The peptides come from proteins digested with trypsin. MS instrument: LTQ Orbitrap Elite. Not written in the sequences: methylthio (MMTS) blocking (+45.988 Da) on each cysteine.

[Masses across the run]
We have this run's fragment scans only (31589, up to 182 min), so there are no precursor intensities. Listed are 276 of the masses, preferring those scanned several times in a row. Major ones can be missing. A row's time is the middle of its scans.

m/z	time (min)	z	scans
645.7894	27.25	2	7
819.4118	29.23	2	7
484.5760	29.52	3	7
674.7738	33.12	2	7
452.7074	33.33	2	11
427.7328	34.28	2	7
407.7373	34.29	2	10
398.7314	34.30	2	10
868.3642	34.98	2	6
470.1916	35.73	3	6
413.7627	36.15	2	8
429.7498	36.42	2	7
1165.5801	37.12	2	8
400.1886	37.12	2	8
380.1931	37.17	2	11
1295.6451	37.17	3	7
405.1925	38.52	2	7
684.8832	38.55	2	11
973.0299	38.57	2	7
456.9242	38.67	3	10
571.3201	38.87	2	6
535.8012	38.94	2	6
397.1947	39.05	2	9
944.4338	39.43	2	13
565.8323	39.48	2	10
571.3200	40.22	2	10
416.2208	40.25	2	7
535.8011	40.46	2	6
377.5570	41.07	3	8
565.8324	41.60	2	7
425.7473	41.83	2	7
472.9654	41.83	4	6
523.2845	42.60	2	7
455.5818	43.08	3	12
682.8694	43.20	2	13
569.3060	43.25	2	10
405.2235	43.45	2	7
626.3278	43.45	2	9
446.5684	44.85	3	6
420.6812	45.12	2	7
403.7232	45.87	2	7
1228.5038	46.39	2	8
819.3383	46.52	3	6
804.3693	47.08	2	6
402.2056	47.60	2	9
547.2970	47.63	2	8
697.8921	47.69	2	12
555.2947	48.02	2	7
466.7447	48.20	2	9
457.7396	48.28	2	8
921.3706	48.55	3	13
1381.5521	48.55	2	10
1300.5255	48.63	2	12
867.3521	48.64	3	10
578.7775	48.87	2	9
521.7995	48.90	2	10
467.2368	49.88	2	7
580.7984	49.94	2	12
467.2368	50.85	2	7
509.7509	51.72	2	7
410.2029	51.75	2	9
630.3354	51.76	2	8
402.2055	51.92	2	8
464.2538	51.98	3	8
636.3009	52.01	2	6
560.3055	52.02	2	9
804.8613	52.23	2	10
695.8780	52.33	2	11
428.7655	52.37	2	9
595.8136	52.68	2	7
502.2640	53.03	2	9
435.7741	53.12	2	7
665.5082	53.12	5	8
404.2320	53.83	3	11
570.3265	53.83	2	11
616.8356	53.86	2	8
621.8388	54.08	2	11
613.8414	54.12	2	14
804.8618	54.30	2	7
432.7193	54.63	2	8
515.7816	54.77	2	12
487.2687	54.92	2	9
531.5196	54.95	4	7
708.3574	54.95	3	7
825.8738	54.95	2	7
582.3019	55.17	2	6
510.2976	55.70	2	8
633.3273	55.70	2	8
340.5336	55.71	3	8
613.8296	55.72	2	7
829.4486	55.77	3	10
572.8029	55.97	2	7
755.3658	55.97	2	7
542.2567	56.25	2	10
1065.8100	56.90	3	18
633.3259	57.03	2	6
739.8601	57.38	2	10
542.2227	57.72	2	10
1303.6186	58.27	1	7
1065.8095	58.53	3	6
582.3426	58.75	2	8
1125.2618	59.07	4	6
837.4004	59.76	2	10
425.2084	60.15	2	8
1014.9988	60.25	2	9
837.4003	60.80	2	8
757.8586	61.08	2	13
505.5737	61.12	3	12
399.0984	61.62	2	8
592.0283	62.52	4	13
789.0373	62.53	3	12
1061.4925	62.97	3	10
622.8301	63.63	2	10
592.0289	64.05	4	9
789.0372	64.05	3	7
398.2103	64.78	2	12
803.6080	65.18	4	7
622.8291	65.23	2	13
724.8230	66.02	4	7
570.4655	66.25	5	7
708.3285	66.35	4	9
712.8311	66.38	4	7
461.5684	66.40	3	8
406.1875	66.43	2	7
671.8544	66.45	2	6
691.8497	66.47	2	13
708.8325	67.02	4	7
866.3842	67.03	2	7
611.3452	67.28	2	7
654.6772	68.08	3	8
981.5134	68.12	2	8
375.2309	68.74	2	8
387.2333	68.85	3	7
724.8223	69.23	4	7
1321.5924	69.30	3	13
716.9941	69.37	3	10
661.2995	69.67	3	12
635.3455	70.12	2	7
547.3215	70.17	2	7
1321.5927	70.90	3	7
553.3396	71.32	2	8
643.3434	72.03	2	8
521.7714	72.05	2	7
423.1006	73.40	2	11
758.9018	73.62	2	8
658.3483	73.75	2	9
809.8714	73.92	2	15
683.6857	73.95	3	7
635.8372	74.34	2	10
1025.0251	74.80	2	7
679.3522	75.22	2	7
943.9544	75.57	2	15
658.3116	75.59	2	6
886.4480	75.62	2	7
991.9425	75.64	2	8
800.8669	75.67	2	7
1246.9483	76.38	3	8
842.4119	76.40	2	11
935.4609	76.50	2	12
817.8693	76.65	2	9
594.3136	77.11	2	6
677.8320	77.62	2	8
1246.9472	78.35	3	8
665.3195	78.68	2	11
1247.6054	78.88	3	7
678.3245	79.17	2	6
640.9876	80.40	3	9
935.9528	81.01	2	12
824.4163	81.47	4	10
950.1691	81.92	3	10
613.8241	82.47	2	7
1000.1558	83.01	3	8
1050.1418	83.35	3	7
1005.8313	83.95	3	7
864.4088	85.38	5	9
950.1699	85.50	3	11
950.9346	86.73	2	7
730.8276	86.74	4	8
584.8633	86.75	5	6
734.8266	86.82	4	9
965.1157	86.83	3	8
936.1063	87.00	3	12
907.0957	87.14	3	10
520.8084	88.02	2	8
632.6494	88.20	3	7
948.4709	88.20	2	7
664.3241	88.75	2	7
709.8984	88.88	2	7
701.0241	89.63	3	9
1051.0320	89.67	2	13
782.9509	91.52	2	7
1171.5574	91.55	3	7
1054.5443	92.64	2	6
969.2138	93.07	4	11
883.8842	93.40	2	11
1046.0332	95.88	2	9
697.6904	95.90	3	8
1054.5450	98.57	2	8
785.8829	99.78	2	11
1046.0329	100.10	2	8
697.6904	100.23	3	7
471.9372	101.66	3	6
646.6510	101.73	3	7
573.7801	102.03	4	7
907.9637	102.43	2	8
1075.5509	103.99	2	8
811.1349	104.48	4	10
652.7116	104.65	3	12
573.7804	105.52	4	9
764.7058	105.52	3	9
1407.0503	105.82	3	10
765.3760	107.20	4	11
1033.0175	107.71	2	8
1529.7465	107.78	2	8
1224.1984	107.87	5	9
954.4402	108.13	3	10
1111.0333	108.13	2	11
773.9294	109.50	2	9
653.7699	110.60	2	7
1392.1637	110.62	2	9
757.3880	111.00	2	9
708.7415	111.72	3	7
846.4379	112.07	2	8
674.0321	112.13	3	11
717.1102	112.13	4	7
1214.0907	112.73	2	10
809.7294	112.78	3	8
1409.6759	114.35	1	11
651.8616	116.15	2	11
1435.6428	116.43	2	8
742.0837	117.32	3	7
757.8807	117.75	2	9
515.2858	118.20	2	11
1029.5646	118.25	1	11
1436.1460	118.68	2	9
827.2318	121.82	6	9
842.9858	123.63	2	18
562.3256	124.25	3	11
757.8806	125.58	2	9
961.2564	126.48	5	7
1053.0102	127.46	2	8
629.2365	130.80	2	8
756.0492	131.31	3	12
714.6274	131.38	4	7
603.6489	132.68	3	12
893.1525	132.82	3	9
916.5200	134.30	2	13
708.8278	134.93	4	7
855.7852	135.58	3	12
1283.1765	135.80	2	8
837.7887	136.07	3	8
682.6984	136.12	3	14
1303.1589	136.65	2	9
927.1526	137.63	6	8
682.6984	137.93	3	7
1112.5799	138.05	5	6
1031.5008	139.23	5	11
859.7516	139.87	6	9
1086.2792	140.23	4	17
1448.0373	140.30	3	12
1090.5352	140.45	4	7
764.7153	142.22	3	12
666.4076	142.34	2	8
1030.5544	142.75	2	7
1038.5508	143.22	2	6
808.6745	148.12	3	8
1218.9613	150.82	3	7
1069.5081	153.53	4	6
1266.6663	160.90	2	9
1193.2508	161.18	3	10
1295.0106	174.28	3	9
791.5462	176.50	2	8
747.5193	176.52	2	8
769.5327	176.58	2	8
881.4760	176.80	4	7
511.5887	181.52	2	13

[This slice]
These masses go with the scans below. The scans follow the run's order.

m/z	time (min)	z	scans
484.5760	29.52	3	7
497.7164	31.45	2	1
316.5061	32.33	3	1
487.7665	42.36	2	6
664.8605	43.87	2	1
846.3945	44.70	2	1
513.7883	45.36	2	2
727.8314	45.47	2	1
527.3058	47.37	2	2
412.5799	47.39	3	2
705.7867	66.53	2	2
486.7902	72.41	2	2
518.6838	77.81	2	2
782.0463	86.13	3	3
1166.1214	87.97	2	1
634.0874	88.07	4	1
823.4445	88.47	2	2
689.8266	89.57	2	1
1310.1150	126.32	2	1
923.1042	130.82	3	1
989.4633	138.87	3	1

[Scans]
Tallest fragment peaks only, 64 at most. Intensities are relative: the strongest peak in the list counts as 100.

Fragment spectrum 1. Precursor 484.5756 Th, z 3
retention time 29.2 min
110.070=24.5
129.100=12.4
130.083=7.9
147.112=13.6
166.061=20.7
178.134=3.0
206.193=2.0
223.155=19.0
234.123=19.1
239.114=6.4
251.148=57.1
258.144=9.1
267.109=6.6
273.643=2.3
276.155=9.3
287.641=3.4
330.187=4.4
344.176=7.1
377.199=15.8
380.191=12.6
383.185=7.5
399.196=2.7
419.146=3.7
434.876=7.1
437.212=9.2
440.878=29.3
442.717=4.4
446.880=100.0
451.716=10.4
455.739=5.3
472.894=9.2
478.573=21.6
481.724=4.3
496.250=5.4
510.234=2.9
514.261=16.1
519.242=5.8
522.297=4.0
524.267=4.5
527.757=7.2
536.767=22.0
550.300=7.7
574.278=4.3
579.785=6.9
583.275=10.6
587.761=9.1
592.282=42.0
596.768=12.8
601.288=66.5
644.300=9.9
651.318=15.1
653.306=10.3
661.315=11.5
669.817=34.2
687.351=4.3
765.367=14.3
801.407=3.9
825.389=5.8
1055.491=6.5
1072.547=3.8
Matched peaks:
110.070,imm. H
129.100,y1-H2O
147.112,y1
223.155,a2
239.114,internal HT
251.148,b2
258.144,y2-H2O
267.109,internal HE
276.155,y2
344.176,b6++
377.199,y3
380.191,b3
383.185,y6++
437.212,b4
446.880,y11+++
451.716,y7++
478.573,precursor-H2O+++
496.250,y4-H2O
514.261,y4
527.757,y9-H2O++
536.767,y9++
550.300,b5
579.785,b10-H2O++
592.282,y10-H2O++
601.288,y10++
644.300,b11-H2O++
651.318,y5
653.306,b11++
669.817,y11++
687.351,b6
765.367,y6
801.407,b7
1055.491,y9-NH3
Possible sequences:
* LHEGLHNHHTEK | near certain

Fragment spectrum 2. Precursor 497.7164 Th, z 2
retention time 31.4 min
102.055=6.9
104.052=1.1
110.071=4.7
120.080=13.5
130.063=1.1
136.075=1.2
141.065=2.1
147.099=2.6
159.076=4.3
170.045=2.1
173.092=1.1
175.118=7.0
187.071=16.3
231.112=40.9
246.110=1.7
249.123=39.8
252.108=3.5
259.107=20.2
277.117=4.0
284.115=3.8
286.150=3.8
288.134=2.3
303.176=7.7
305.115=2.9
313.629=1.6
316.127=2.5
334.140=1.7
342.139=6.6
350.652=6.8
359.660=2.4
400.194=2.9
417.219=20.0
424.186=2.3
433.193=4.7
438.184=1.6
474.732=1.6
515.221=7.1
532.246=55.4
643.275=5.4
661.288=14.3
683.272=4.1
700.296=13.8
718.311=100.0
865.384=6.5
Matched peaks:
102.055,a1
120.080,imm. F
159.076,internal GE-CO
175.118,y1
187.071,internal GE
249.123,a2
259.107,b2-H2O
277.117,b2
286.150,y2-NH3
303.176,y2
316.127,b3-H2O
334.140,b3
350.652,y6-H2O++
359.660,y6++
400.194,y3-NH3
417.219,y3
424.186,y7-H2O++
433.193,y7++
515.221,y4-NH3
532.246,y4
643.275,y5-H2O
661.288,y5
700.296,y6-H2O
718.311,y6
865.384,y7
Possible sequences:
* EFGEDNQR | near certain

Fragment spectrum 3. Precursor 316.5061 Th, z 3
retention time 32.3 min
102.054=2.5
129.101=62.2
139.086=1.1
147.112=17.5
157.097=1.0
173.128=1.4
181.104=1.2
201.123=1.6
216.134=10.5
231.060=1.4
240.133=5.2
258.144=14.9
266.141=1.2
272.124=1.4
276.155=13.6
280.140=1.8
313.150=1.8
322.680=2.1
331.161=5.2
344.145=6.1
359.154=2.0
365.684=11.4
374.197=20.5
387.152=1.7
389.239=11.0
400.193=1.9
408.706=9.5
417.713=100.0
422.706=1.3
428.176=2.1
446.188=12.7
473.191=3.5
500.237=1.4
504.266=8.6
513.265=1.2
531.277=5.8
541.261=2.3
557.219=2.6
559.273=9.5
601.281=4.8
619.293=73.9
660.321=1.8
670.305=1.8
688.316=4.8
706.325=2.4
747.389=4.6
Matched peaks:
102.054,imm. E
129.101,y1-H2O
147.112,y1
173.128,a2
201.123,b2
216.134,internal SK
231.060,internal DD
258.144,y2-H2O
276.155,y2
280.140,b5++
313.150,internal SKD-H2O
331.161,internal SKD
344.145,internal DDI
359.154,internal KDD
365.684,y6-NH3++
374.197,y6++
389.239,y3
408.706,y7-H2O++
417.713,y7++
446.188,internal SKDD
473.191,internal DDIE
504.266,y4
531.277,a5
541.261,b5-H2O
559.273,b5
601.281,y5-H2O
619.293,y5
747.389,y6
Possible sequences:
* LSKDDIEK | near certain

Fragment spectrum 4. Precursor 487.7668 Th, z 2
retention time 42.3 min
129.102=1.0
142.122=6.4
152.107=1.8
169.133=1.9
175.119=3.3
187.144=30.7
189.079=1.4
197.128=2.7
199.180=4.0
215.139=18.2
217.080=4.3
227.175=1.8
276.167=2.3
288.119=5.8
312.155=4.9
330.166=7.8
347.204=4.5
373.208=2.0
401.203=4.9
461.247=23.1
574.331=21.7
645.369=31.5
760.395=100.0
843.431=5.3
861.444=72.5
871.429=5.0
Matched peaks:
175.119,y1
187.144,a2
197.128,b2-H2O
215.139,b2
276.167,y2
288.119,internal TDA
312.155,b3-H2O
330.166,b3
347.204,y3
373.208,a4
401.203,b4
461.247,y4
574.331,y5
645.369,y6
760.395,y7
843.431,y8-H2O
861.444,y8
Possible sequences:
* ITDALNATR | near certain

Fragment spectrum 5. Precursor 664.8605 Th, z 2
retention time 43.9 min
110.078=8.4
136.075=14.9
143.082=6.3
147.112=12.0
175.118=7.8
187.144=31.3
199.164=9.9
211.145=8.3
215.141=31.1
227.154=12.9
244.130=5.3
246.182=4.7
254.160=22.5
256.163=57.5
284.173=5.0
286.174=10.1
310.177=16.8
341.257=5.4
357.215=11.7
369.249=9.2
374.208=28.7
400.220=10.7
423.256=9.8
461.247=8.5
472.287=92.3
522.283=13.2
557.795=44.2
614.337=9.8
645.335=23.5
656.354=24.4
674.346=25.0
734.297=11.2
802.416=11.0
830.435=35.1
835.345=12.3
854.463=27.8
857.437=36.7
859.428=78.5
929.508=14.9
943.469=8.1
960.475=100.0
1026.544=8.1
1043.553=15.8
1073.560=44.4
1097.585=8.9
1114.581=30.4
Matched peaks:
143.082,b2
147.112,y1
246.182,y2
256.163,b3
341.257,a4
357.215,y3-NH3
369.249,b4
400.220,internal LTGQ
656.354,precursor-NH3++
674.346,y6
859.428,y8
960.475,y9
1073.560,y10
Possible sequences:
* AAILTGQGNEQVK | near certain

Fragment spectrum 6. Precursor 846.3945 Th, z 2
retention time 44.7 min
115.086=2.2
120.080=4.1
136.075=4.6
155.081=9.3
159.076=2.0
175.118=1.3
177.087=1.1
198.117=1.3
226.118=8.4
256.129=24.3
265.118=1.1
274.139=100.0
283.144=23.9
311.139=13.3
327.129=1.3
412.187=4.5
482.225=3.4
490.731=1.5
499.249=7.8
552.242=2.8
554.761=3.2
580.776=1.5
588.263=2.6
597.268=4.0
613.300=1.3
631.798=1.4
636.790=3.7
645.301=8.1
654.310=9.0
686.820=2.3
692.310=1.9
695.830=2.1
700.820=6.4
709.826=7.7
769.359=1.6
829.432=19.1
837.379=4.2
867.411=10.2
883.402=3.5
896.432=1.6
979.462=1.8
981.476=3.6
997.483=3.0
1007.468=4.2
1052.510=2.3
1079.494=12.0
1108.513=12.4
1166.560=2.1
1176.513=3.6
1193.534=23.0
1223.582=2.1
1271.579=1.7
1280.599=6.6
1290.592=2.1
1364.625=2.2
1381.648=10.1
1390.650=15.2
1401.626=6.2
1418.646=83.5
Matched peaks:
120.080,imm. F
136.075,imm. Y
155.081,internal PG
159.076,y2-H2O
177.087,y2
226.118,internal PQ
256.129,y3-H2O
265.118,internal YT
274.139,y3
283.144,a2
311.139,b2
327.129,internal PDN
412.187,b3
482.225,y5-NH3
499.249,y5
552.242,internal PDNPQ
588.263,b11-H2O++
597.268,b11++
613.300,y6
631.798,y13-H2O++
636.790,b12-H2O++
700.820,b13-H2O++
709.826,b13++
837.379,precursor-H2O++
867.411,b8
981.476,y9
1052.510,y10
1079.494,b10
1166.560,y11
1176.513,b11-NH3
1193.534,b11
1223.582,y12
1280.599,y13
1290.592,b12
1364.625,y14-NH3
1381.648,y14
1390.650,a13
1401.626,b13-NH3
1418.646,b13
Possible sequences:
* FYTGGNARPDNPQPGT | near certain

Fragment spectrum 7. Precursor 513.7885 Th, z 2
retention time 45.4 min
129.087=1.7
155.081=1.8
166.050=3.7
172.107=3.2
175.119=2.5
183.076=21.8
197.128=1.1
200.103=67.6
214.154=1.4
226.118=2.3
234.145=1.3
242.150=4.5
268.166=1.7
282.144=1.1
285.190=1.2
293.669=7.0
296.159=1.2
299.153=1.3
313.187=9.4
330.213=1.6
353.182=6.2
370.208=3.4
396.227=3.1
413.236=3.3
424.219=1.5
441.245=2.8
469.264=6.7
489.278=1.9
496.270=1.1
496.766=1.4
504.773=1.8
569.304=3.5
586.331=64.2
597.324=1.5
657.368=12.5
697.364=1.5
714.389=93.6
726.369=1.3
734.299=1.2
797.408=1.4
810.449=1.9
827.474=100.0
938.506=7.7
Matched peaks:
172.107,a2
175.119,y1
183.076,b2-NH3
200.103,b2
214.154,internal QL-CO
226.118,internal GAP
242.150,internal QL
285.190,a3
293.669,y5++
296.159,b3-NH3
313.187,b3
353.182,b4-NH3
370.208,b4
424.219,b5-NH3
441.245,b5
469.264,y9-H2O++
489.278,y4
569.304,y5-NH3
586.331,y5
657.368,y6
697.364,y7-NH3
714.389,y7
810.449,y8-NH3
827.474,y8
938.506,y9-NH3
Possible sequences:
* AQLGAPSNLR | toss-up
* AQLGAPSNIR | toss-up

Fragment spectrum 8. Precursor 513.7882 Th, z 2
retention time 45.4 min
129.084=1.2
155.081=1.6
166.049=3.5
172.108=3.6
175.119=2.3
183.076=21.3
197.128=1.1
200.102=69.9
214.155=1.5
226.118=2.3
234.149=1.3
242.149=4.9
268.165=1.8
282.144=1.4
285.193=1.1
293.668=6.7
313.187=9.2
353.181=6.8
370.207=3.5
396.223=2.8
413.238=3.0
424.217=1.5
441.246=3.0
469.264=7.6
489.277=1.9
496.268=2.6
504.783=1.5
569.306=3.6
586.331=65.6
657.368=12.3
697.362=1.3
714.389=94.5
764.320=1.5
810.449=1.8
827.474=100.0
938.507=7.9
Matched peaks:
172.108,a2
175.119,y1
183.076,b2-NH3
200.102,b2
214.155,internal QL-CO
226.118,internal GAP
242.149,internal QL
285.193,a3
293.668,y5++
313.187,b3
353.181,b4-NH3
370.207,b4
424.217,b5-NH3
441.246,b5
469.264,y9-H2O++
489.277,y4
504.783,precursor-H2O++
569.306,y5-NH3
586.331,y5
657.368,y6
697.362,y7-NH3
714.389,y7
810.449,y8-NH3
827.474,y8
938.507,y9-NH3
Possible sequences:
* AQLGAPSNLR | toss-up
* AQLGAPSNIR | toss-up

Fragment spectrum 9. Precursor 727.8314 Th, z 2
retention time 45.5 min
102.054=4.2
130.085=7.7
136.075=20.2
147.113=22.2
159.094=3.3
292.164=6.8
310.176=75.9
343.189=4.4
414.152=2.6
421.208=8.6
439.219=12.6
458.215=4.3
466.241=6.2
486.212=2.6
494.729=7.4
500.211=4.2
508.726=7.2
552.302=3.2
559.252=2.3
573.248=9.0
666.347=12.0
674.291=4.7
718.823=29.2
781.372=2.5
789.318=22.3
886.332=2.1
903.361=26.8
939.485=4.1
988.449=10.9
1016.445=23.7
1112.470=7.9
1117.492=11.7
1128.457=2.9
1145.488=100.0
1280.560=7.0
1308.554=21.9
Matched peaks:
102.054,imm. E
130.085,y1-NH3
136.075,imm. Y
147.113,y1
159.094,imm. W
292.164,y2-H2O
310.176,y2
343.189,b2
421.208,y3-H2O
439.219,y3
458.215,b3
500.211,b8-NH3++
508.726,b8++
552.302,y4
573.248,b9++
666.347,y5
674.291,b5
718.823,precursor-H2O++
781.372,y6
789.318,b6
886.332,b7-NH3
903.361,b7
988.449,a8
1016.445,b8
1112.470,y9
1117.492,a9
1128.457,b9-NH3
1145.488,b9
1280.560,a10
1308.554,b10
Possible sequences:
* WRDSEDNLEYK | near certain

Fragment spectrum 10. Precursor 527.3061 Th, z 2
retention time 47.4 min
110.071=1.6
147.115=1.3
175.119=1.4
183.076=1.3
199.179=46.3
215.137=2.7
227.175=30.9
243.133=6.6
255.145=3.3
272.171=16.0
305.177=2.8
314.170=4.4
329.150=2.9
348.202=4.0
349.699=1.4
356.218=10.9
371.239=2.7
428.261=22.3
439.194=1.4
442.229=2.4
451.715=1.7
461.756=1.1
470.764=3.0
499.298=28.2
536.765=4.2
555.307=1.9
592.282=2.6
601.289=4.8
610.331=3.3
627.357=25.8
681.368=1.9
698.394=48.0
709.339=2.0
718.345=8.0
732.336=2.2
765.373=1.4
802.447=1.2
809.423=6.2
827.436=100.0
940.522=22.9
Matched peaks:
175.119,y1
199.179,a2
215.137,internal LE-CO
227.175,b2
243.133,internal LE
255.145,y2-NH3
272.171,y2
314.170,internal LEA
349.699,y7++
356.218,b3
371.239,y3
428.261,y4
442.229,internal LEAQ
461.756,y9-H2O++
470.764,y9++
499.298,y5
555.307,b5
610.331,y6-NH3
627.357,y6
681.368,y7-NH3
698.394,y7
809.423,y8-H2O
827.436,y8
940.522,y9
Possible sequences:
* ILEAQAGVPR | near certain

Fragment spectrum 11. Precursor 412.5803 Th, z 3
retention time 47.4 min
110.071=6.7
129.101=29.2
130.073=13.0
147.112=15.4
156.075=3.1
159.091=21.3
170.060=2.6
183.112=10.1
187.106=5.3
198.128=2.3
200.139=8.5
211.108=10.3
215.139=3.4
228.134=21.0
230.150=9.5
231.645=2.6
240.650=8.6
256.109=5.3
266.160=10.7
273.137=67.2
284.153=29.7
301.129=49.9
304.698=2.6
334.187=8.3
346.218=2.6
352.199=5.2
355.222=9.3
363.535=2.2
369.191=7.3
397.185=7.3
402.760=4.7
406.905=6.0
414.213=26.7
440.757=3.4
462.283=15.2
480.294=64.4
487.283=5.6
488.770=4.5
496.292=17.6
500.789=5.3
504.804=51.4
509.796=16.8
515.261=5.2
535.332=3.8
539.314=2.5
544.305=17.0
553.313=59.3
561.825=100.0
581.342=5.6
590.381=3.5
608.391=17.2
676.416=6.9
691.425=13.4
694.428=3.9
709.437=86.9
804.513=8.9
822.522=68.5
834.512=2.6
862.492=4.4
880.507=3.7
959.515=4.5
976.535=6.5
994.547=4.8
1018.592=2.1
Matched peaks:
110.071,imm. H
129.101,y1-H2O
147.112,y1
159.091,imm. W
200.139,a2
211.108,b2-NH3
215.139,internal IT
228.134,b2
230.150,internal TK
240.650,y4++
266.160,y2-H2O
273.137,internal NW-CO
301.129,internal NW
304.698,y5++
334.187,internal PVH
346.218,y6-H2O++
355.222,y6++
397.185,b3-NH3
402.760,y7-H2O++
406.905,precursor-NH3+++
414.213,b3
462.283,y4-H2O
480.294,y4
496.292,y8-NH3++
504.804,y8++
515.261,internal NWIT
553.313,y9-NH3++
561.825,y9++
608.391,y5
691.425,y6-H2O
709.437,y6
804.513,y7-H2O
822.522,y7
Possible sequences:
* INWITKPVHK | near certain

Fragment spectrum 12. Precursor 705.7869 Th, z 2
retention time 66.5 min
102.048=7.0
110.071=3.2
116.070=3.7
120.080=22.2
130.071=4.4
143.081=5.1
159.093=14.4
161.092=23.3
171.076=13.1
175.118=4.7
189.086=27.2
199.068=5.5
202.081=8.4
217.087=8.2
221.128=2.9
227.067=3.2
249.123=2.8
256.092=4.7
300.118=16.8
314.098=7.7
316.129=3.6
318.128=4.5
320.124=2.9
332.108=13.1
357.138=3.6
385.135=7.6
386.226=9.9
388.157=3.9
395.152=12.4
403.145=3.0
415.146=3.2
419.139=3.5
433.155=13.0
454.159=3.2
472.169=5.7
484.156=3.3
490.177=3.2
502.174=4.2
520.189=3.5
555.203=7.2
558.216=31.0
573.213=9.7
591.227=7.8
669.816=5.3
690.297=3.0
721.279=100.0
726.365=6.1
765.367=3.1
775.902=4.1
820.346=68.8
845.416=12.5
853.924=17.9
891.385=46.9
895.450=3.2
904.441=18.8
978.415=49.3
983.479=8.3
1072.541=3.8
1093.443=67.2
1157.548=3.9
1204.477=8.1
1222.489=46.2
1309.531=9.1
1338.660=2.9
Matched peaks:
161.092,a2
171.076,b2-H2O
175.118,y1
189.086,b2
300.118,b3-H2O
314.098,internal SED-H2O
318.128,b3
332.108,internal SED
395.152,y3
403.145,internal EDSA
415.146,b4-H2O
419.139,internal SEDS
433.155,b4
502.174,b5-H2O
520.189,b5
558.216,y4
573.213,b6-H2O
591.227,b6
690.297,b7
721.279,y5
820.346,y6
891.385,y7
978.415,y8
1093.443,y9
1204.477,y10-H2O
1222.489,y10
1309.531,y11
Possible sequences:
* TSEDSAVYYCAR | near certain

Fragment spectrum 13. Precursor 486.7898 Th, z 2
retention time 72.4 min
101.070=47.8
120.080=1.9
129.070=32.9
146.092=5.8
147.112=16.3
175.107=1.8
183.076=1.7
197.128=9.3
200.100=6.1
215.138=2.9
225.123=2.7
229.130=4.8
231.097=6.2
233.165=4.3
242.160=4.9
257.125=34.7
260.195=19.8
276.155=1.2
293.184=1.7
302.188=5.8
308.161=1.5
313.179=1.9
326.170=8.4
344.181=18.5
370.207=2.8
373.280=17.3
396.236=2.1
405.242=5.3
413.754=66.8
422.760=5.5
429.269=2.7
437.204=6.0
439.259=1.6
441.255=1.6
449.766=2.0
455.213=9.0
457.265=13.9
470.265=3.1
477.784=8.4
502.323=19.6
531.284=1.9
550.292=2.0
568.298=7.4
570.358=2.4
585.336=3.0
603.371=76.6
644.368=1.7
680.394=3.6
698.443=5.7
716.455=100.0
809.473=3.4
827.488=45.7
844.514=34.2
Matched peaks:
101.070,a2
147.112,y1
197.128,internal LT-H2O
215.138,internal LT
229.130,a3
231.097,internal TE
257.125,b3
260.195,y2
293.184,y5-H2O++
302.188,y5++
326.170,internal LTE-H2O
344.181,internal LTE
370.207,b4
373.280,y3
413.754,y7-H2O++
422.760,y7++
449.766,y8-NH3++
457.265,internal LTEL
477.784,precursor-H2O++
502.323,y4
603.371,y5
698.443,y6-H2O
716.455,y6
827.488,y7-NH3
844.514,y7
Possible sequences:
* GAQLTELLK | near certain

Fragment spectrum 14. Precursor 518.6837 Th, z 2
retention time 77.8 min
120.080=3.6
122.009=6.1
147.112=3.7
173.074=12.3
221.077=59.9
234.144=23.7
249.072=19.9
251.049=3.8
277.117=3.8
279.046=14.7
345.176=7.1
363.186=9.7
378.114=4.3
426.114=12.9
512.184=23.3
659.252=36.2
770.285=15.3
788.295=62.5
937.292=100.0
Matched peaks:
120.080,imm. F
147.112,y1
221.077,a2
234.144,y2
249.072,b2
251.049,internal CE-CO
277.117,internal EF
279.046,internal CE
345.176,y3-H2O
363.186,y3
378.114,b3
426.114,internal CEF
512.184,y4
659.252,y5
770.285,y6-H2O
788.295,y6
937.292,y7
Possible sequences:
* VCEFCESK | near certain

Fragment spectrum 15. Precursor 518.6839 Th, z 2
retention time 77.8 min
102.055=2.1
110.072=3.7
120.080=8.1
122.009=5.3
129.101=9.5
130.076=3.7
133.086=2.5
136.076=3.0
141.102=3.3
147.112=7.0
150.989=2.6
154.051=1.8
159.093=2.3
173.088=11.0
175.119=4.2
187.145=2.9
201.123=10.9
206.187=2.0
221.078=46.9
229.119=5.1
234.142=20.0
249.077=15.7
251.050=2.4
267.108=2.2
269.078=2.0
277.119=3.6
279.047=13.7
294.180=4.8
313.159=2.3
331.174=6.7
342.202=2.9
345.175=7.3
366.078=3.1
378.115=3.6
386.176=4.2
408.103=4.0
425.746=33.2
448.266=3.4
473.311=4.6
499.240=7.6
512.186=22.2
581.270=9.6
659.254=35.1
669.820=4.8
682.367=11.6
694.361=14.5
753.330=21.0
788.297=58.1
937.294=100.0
Same precursor as scan 14 and at about the same time. Shared peaks include that scan's b3, y1, y2, y4, y5, y6 and y7.
Matched peaks:
102.055,imm. E
120.080,imm. F
129.101,y1-H2O
147.112,y1
221.078,a2
234.142,y2
251.050,internal CE-CO
277.119,internal EF
279.047,internal CE
345.175,y3-H2O
366.078,internal CES
378.115,b3
512.186,y4
659.254,y5
788.297,y6
937.294,y7
Possible sequences:
* VCEFCESK | near certain

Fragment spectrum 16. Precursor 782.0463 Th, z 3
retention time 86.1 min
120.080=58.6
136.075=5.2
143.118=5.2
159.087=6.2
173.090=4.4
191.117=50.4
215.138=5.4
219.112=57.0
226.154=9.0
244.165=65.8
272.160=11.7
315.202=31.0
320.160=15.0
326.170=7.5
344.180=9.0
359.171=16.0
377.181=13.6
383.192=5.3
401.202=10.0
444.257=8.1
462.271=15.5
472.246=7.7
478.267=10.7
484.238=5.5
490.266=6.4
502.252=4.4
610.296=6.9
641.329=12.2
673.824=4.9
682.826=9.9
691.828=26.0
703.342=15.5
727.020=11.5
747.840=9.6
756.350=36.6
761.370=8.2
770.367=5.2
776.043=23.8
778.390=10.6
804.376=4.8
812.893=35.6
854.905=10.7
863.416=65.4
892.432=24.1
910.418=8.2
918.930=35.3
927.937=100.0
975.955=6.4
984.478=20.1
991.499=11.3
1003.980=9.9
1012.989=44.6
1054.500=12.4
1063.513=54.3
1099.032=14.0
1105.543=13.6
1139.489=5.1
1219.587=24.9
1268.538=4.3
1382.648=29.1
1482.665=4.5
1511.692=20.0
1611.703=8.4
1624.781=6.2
Matched peaks:
120.080,imm. F
136.075,imm. Y
191.117,a2
215.138,internal TL
219.112,b2
226.154,y2-H2O
244.165,y2
272.160,internal TGI
315.202,y3
320.160,b3
326.170,internal IET-H2O
344.180,internal IET
359.171,b4-H2O
377.181,b4
401.202,internal TGIE
462.271,a5
478.267,y4
490.266,b5
610.296,y10++
641.329,y5
691.828,y11++
747.840,y12-NH3++
756.350,y12++
776.043,precursor-H2O+++
778.390,y6
804.376,y13-NH3++
812.893,y13++
854.905,y14-NH3++
863.416,y14++
892.432,y7
918.930,y15-H2O++
927.937,y15++
984.478,y16++
991.499,y8
1003.980,y17-H2O++
1012.989,y17++
1054.500,y18-H2O++
1063.513,y18++
1099.032,y19++
1105.543,y9
1219.587,y10
1382.648,y11
1511.692,y12
1624.781,y13
Possible sequences:
* FATGIETLEYNNVNHYYAPK | near certain

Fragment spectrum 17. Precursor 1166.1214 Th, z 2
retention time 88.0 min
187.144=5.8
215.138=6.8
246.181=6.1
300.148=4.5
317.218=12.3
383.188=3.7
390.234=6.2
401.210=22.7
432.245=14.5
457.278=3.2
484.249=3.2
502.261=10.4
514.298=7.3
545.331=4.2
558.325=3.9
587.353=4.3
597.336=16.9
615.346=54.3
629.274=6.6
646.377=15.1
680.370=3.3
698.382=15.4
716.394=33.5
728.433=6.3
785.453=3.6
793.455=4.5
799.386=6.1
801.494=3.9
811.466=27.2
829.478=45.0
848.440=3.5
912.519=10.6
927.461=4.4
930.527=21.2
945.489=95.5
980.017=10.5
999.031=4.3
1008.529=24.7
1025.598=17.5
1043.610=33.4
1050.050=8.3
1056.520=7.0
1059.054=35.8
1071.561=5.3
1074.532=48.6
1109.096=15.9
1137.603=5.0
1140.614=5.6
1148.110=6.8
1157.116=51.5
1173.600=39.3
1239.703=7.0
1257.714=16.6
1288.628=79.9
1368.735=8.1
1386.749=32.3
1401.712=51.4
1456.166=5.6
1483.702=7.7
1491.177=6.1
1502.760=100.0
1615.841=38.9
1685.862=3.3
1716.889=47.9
Matched peaks:
187.144,a2
215.138,b2
246.181,y2
317.218,y3
432.245,y4
457.278,internal K[GG]TI
502.261,internal TGK[GG]T
514.298,internal LTGK[GG]
545.331,y5
558.325,internal K[GG]TIT
587.353,a5
597.336,b5-H2O
615.346,b5
629.274,internal PSDTID
646.377,y6
698.382,b6-H2O
716.394,b6
811.466,b7-H2O
829.478,b7
848.440,y8
912.519,b8-H2O
930.527,b8
945.489,y9
980.017,y17++
1008.529,y18++
1025.598,b9-H2O
1043.610,b9
1050.050,y19-H2O++
1056.520,y10-H2O
1059.054,y19++
1074.532,y10
1157.116,precursor-H2O++
1173.600,y11
1239.703,b11-H2O
1257.714,b11
1288.628,y12
1368.735,b12-H2O
1386.749,b12
1401.712,y13
1502.760,y14
1615.841,y15
1685.862,b15
1716.889,y16
Possible sequences:
* TLTGK[GG]TITLDVEPSDTIDAVK | very likely

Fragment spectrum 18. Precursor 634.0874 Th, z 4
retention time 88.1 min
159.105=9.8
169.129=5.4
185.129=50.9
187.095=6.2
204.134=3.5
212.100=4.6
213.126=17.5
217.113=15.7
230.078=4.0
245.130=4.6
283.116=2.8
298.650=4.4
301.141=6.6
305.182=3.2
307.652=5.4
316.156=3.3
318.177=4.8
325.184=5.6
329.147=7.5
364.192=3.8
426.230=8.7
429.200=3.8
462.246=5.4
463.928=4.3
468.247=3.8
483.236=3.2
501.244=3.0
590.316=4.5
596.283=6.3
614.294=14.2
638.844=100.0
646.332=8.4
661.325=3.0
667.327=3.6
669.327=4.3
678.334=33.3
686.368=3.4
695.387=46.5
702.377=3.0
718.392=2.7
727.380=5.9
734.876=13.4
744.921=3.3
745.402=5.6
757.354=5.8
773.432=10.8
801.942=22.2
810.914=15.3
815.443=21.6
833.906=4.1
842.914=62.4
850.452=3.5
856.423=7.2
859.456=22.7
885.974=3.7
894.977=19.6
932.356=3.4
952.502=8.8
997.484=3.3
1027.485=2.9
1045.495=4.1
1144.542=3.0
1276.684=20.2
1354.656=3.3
Matched peaks:
185.129,internal IA
230.078,internal DGG
245.130,b2
305.182,y3
329.147,internal DGGV
426.230,y11+++
462.246,internal PNIH
463.928,y12+++
468.247,y4
501.244,internal HLYS
590.316,y10++
614.294,b6-H2O
638.844,y11++
695.387,y12++
718.392,y6
727.380,b7-H2O
744.921,y13++
773.432,y14++
801.942,y15++
815.443,y7
850.452,y16-H2O++
859.456,y16++
885.974,y17-H2O++
894.977,y17++
952.502,y8
1027.485,b11-H2O
1045.495,b11
1276.684,y11
Possible sequences:
* LMANTTIADGGVLPNIHPHLYSAK | near certain

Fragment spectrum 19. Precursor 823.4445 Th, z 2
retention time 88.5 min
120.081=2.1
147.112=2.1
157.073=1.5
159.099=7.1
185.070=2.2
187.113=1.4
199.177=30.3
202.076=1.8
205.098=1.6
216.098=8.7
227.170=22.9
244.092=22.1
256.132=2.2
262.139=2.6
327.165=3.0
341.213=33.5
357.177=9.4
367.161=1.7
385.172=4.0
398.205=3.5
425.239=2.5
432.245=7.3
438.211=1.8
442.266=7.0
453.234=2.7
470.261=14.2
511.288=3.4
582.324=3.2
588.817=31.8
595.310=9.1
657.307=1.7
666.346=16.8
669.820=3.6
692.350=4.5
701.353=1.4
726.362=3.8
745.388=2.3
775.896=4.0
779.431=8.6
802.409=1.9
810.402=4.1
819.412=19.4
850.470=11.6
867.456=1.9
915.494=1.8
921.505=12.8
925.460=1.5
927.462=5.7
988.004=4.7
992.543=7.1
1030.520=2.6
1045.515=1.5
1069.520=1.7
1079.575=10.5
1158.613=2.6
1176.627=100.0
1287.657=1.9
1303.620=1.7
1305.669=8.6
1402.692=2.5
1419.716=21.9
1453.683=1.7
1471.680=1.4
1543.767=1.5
Matched peaks:
147.112,y1
216.098,internal NE-CO
244.092,internal NE
262.139,y2
327.165,internal PSAA
357.177,internal INE
385.172,internal EPSA
398.205,internal PSAAA
432.245,y4
442.266,a4
453.234,b4-NH3
470.261,b4
511.288,internal PSAAAI
588.817,y12++
595.310,y5
666.346,y6
701.353,y14-H2O++
779.431,y7
850.470,y8
867.456,b9
921.505,y9
992.543,y10
1079.575,y11
1158.613,y12-H2O
1176.627,y12
1287.657,y13-H2O
1305.669,y13
1402.692,y14-NH3
1419.716,y14
Possible sequences:
* IINEPSAAAIAYGLDK | near certain

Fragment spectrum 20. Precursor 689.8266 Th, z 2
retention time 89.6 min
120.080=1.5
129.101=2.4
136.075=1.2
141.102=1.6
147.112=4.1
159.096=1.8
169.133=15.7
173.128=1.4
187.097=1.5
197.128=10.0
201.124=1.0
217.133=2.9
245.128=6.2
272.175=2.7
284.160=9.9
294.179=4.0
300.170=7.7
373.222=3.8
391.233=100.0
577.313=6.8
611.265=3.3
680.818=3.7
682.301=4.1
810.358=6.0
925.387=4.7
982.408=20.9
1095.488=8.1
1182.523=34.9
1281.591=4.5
Matched peaks:
169.133,a2
173.128,internal SL-CO
197.128,b2
201.124,internal SL
284.160,b3
611.265,y5
680.818,precursor-H2O++
682.301,y6
810.358,y7
925.387,y8
982.408,y9
1095.488,y10
1182.523,y11
1281.591,y12
Possible sequences:
* PVSLGDQASISCR | near certain

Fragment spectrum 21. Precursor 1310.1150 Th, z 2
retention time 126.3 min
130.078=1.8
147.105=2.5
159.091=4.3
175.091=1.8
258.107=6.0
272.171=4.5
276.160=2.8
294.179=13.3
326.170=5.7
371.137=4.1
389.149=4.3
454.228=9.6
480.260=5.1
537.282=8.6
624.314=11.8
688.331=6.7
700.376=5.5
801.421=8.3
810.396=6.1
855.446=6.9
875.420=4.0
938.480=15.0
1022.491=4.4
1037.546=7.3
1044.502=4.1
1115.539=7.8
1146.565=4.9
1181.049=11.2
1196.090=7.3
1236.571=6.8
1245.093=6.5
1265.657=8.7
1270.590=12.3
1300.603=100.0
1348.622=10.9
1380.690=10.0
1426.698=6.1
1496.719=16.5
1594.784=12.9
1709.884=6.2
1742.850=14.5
Matched peaks:
159.091,imm. W
258.107,b2
294.179,y2
371.137,b3-H2O
389.149,b3
480.260,y3
537.282,y4
624.314,y5
810.396,y6
855.446,y14++
1044.502,y8
1115.539,y18++
1181.049,y19++
1236.571,b20++
1245.093,y20++
1270.590,y10
1300.603,precursor-H2O++
1348.622,b11
1426.698,y11
1709.884,y14
Possible sequences:
* EQMFEEDVALRPEYAWSGWFK as its M+1 isotope | likely
* EQMFQ[Deamidated]EDVALRPEYAWSGWFK as its M+1 isotope | long shot

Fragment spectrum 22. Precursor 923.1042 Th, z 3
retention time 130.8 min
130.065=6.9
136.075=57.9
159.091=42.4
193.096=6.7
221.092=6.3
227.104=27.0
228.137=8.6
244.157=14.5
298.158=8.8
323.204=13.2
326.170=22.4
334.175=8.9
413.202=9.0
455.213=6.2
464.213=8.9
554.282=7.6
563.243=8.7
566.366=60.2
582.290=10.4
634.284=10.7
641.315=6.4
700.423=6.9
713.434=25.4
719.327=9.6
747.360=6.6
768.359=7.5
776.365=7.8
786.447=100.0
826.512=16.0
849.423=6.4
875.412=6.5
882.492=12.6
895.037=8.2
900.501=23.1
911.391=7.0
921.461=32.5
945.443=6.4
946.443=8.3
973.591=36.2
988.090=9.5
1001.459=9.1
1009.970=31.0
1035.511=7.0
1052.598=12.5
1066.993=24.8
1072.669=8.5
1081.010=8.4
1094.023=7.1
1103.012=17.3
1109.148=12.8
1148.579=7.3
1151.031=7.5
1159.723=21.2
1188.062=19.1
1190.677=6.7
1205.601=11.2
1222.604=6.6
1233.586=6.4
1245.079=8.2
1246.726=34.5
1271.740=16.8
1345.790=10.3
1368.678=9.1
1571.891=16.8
Matched peaks: nothing assigned
Possible sequences: no peptide assigned

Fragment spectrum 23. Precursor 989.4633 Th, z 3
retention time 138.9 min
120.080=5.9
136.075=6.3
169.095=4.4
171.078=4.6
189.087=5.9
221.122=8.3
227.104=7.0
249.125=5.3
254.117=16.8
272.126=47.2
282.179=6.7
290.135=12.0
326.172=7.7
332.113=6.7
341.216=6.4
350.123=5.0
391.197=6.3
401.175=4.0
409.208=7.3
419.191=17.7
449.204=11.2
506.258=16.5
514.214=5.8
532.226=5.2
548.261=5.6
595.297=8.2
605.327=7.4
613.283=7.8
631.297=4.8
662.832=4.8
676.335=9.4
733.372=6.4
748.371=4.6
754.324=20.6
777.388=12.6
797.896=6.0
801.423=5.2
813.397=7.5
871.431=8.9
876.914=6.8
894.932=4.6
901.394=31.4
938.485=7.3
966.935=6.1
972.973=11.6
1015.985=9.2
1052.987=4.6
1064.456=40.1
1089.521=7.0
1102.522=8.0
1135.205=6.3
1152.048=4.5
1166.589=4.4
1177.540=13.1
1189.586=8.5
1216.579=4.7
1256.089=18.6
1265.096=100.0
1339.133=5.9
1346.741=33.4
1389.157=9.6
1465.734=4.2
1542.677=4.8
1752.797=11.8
Matched peaks:
120.080,imm. F
136.075,imm. Y
171.078,b2-H2O
189.087,b2
227.104,internal PE
249.125,internal TF
272.126,b3-H2O
290.135,b3
326.172,internal PEV
419.191,b4-H2O
506.258,y6
548.261,b10-NH3++
605.327,y7
754.324,y8
813.397,b15++
894.932,b16++
901.394,y9
1052.987,y19++
1064.456,y10
1102.522,y20++
1152.048,y21++
1177.540,y11
1216.579,y22++
1256.089,y23-H2O++
1265.096,y23++
1389.157,y25++
1542.677,y14
1752.797,y16
Possible sequences:
* STTFPEVVNHTPLSDYLYFCVGSSGAK as its M+1 isotope | near certain

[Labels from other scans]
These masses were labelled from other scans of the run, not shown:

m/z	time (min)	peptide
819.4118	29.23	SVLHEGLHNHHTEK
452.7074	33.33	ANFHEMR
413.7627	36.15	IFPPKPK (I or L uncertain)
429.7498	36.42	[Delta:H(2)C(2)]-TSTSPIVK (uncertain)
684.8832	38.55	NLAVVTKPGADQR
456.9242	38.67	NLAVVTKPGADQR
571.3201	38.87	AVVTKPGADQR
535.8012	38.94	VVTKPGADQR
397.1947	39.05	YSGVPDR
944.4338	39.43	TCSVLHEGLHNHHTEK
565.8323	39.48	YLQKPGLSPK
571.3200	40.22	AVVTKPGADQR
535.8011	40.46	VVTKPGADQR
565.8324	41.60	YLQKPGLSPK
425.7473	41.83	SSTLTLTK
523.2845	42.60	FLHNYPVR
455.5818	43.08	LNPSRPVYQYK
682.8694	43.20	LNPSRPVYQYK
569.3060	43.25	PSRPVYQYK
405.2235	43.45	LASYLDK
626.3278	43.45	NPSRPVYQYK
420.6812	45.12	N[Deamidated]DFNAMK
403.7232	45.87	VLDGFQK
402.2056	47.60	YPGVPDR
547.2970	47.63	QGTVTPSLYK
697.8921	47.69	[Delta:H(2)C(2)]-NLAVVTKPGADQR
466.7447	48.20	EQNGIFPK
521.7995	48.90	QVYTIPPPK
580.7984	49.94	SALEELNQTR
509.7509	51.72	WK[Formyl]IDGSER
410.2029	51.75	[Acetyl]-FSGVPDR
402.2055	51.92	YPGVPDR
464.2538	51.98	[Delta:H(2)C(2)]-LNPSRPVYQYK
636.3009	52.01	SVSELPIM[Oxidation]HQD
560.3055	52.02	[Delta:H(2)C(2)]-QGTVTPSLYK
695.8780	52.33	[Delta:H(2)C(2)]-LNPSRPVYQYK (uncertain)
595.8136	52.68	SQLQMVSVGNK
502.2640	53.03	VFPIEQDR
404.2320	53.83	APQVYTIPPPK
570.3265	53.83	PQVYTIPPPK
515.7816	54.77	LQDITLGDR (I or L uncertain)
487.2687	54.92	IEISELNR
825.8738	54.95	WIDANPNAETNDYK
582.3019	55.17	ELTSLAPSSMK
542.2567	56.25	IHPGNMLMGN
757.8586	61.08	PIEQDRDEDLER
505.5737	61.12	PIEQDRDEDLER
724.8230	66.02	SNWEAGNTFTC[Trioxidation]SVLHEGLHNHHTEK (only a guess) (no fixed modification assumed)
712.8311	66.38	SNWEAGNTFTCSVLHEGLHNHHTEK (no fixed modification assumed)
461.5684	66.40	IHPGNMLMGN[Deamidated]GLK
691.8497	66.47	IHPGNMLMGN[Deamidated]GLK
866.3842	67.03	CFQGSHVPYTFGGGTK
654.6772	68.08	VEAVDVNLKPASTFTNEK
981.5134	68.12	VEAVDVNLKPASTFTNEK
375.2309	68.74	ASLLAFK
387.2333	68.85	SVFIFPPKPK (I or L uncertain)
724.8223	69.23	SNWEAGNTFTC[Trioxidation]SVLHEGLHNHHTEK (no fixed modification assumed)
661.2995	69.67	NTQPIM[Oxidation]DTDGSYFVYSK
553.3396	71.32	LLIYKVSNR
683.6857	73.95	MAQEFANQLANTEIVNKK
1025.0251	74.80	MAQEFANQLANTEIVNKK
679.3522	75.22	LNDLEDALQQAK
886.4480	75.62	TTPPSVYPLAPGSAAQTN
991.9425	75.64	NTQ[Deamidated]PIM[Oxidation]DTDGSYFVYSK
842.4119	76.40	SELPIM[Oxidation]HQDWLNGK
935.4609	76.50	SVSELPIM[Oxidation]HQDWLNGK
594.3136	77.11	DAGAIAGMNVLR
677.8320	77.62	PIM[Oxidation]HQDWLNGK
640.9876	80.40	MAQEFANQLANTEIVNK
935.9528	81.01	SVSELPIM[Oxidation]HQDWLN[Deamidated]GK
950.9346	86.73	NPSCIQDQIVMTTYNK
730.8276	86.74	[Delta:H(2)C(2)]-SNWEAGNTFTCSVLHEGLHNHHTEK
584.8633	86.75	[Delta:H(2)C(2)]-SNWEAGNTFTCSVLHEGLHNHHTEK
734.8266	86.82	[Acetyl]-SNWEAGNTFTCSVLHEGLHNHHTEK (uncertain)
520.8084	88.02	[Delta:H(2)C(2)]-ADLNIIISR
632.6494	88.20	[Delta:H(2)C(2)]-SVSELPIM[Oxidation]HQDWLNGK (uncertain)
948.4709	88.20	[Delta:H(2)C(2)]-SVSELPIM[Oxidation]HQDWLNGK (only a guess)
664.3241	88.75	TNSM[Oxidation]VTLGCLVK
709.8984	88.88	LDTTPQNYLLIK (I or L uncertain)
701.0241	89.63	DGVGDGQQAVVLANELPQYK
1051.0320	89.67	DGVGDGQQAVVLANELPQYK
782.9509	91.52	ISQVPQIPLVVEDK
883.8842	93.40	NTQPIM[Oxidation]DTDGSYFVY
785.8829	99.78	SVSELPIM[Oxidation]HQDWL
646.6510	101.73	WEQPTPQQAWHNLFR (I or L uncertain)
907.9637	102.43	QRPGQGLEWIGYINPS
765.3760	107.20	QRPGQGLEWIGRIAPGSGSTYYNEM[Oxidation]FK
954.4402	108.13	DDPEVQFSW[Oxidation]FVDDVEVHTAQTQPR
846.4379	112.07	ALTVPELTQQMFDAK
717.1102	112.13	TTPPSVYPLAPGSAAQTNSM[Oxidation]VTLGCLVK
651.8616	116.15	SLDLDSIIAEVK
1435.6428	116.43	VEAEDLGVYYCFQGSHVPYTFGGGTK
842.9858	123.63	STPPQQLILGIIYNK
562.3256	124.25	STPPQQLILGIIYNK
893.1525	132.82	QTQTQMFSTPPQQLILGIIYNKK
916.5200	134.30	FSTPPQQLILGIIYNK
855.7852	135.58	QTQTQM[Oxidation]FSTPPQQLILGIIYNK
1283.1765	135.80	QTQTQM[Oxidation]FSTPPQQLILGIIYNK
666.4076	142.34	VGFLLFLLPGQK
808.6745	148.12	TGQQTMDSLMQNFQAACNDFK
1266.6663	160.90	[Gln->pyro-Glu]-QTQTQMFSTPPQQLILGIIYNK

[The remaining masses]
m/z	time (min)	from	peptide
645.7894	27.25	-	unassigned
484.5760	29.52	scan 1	LHEGLHNHHTEK
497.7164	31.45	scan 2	EFGEDNQR
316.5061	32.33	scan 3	LSKDDIEK
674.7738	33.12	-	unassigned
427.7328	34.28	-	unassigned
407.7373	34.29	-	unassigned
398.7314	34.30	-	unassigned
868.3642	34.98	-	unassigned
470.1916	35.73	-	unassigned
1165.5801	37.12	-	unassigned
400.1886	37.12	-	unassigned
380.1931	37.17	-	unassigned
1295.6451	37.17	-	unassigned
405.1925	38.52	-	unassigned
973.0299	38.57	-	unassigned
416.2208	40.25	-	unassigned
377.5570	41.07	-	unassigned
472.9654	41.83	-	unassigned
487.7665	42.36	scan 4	ITDALNATR
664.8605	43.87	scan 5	AAILTGQGNEQVK
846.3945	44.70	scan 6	FYTGGNARPDNPQPGT
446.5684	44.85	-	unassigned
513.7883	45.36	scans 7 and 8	AQLGAPSNLR (I or L uncertain)
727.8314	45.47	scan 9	WRDSEDNLEYK
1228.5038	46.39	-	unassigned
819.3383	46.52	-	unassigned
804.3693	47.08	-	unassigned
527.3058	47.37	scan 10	ILEAQAGVPR
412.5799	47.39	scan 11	INWITKPVHK
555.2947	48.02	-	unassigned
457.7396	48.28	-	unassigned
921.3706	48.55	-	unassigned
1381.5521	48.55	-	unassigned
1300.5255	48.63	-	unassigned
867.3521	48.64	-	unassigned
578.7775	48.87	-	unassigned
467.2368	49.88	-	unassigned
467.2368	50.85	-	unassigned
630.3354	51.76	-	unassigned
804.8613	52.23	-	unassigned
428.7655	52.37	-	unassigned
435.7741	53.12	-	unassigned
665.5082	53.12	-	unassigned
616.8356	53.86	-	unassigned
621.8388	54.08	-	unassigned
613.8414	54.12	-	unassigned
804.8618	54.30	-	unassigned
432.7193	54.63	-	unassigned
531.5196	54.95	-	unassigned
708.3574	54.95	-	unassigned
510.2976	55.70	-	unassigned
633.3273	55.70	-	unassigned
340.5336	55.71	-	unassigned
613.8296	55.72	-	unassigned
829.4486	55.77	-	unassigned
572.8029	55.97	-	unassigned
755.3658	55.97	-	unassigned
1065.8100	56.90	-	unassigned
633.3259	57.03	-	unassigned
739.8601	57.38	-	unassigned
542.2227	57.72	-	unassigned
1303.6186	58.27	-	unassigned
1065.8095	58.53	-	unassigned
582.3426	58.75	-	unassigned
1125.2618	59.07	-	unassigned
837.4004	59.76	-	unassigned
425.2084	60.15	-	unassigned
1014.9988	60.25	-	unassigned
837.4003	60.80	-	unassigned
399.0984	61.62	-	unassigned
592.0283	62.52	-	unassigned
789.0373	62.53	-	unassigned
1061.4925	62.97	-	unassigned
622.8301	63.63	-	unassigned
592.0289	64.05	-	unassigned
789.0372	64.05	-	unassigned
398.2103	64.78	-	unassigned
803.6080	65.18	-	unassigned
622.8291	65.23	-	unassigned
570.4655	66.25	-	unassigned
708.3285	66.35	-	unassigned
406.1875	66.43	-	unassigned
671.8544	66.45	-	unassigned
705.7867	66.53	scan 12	TSEDSAVYYCAR
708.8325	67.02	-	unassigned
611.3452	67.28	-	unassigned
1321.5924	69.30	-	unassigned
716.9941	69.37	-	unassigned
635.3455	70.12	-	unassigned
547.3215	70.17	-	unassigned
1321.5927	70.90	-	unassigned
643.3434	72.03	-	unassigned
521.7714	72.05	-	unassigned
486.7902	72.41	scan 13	GAQLTELLK
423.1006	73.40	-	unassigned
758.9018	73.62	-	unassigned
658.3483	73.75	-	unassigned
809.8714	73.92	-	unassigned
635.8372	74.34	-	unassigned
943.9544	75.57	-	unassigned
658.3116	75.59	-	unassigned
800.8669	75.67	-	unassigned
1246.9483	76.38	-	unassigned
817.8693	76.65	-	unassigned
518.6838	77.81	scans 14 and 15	VCEFCESK
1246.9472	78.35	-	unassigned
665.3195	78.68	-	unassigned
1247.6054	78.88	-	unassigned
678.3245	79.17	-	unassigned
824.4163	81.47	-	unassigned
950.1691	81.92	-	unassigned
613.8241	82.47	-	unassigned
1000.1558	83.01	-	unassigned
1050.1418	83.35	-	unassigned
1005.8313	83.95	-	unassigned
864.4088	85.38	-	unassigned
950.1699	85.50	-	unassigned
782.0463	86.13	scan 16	FATGIETLEYNNVNHYYAPK
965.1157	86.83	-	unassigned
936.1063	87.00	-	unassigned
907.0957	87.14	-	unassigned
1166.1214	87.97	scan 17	TLTGK[GG]TITLDVEPSDTIDAVK
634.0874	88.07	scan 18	LMANTTIADGGVLPNIHPHLYSAK
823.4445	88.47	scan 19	IINEPSAAAIAYGLDK
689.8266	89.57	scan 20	PVSLGDQASISCR
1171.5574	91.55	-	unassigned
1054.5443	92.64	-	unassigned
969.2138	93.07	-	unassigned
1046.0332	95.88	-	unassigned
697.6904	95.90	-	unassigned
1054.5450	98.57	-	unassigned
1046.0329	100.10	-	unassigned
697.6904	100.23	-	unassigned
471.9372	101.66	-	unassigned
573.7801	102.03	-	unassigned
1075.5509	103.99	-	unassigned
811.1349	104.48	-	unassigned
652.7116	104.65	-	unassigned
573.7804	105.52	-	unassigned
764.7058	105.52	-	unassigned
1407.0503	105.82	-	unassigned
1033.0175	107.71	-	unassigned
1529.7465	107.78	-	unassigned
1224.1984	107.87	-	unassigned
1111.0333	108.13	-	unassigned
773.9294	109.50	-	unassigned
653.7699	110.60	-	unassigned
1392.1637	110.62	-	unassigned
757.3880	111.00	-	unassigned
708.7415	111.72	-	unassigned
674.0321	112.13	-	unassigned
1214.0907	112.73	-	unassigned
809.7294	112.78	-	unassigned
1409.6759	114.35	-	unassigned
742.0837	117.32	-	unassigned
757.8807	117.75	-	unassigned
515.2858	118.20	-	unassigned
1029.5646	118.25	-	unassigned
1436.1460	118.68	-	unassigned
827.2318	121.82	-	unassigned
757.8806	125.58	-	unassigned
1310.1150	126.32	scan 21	EQMFEEDVALRPEYAWSGWFK as its M+1 isotope (uncertain)
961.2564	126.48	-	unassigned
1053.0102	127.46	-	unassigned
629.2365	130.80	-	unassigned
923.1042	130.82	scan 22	unassigned
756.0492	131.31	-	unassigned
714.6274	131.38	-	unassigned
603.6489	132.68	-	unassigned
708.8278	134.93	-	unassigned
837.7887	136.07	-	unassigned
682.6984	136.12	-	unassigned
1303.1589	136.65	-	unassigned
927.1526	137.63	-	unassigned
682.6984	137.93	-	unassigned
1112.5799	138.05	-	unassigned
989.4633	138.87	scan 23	STTFPEVVNHTPLSDYLYFCVGSSGAK as its M+1 isotope
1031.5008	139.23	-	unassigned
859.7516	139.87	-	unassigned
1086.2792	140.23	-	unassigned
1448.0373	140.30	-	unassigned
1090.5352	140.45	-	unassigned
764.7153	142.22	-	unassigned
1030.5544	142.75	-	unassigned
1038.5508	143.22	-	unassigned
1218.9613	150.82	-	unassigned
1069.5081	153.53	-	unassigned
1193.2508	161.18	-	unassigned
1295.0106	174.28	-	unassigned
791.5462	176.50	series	probably an ethoxylated polymer, in a series with steps of C2H4O
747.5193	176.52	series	probably an ethoxylated polymer, in a series with steps of C2H4O
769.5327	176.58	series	probably an ethoxylated polymer, in a series with steps of C2H4O
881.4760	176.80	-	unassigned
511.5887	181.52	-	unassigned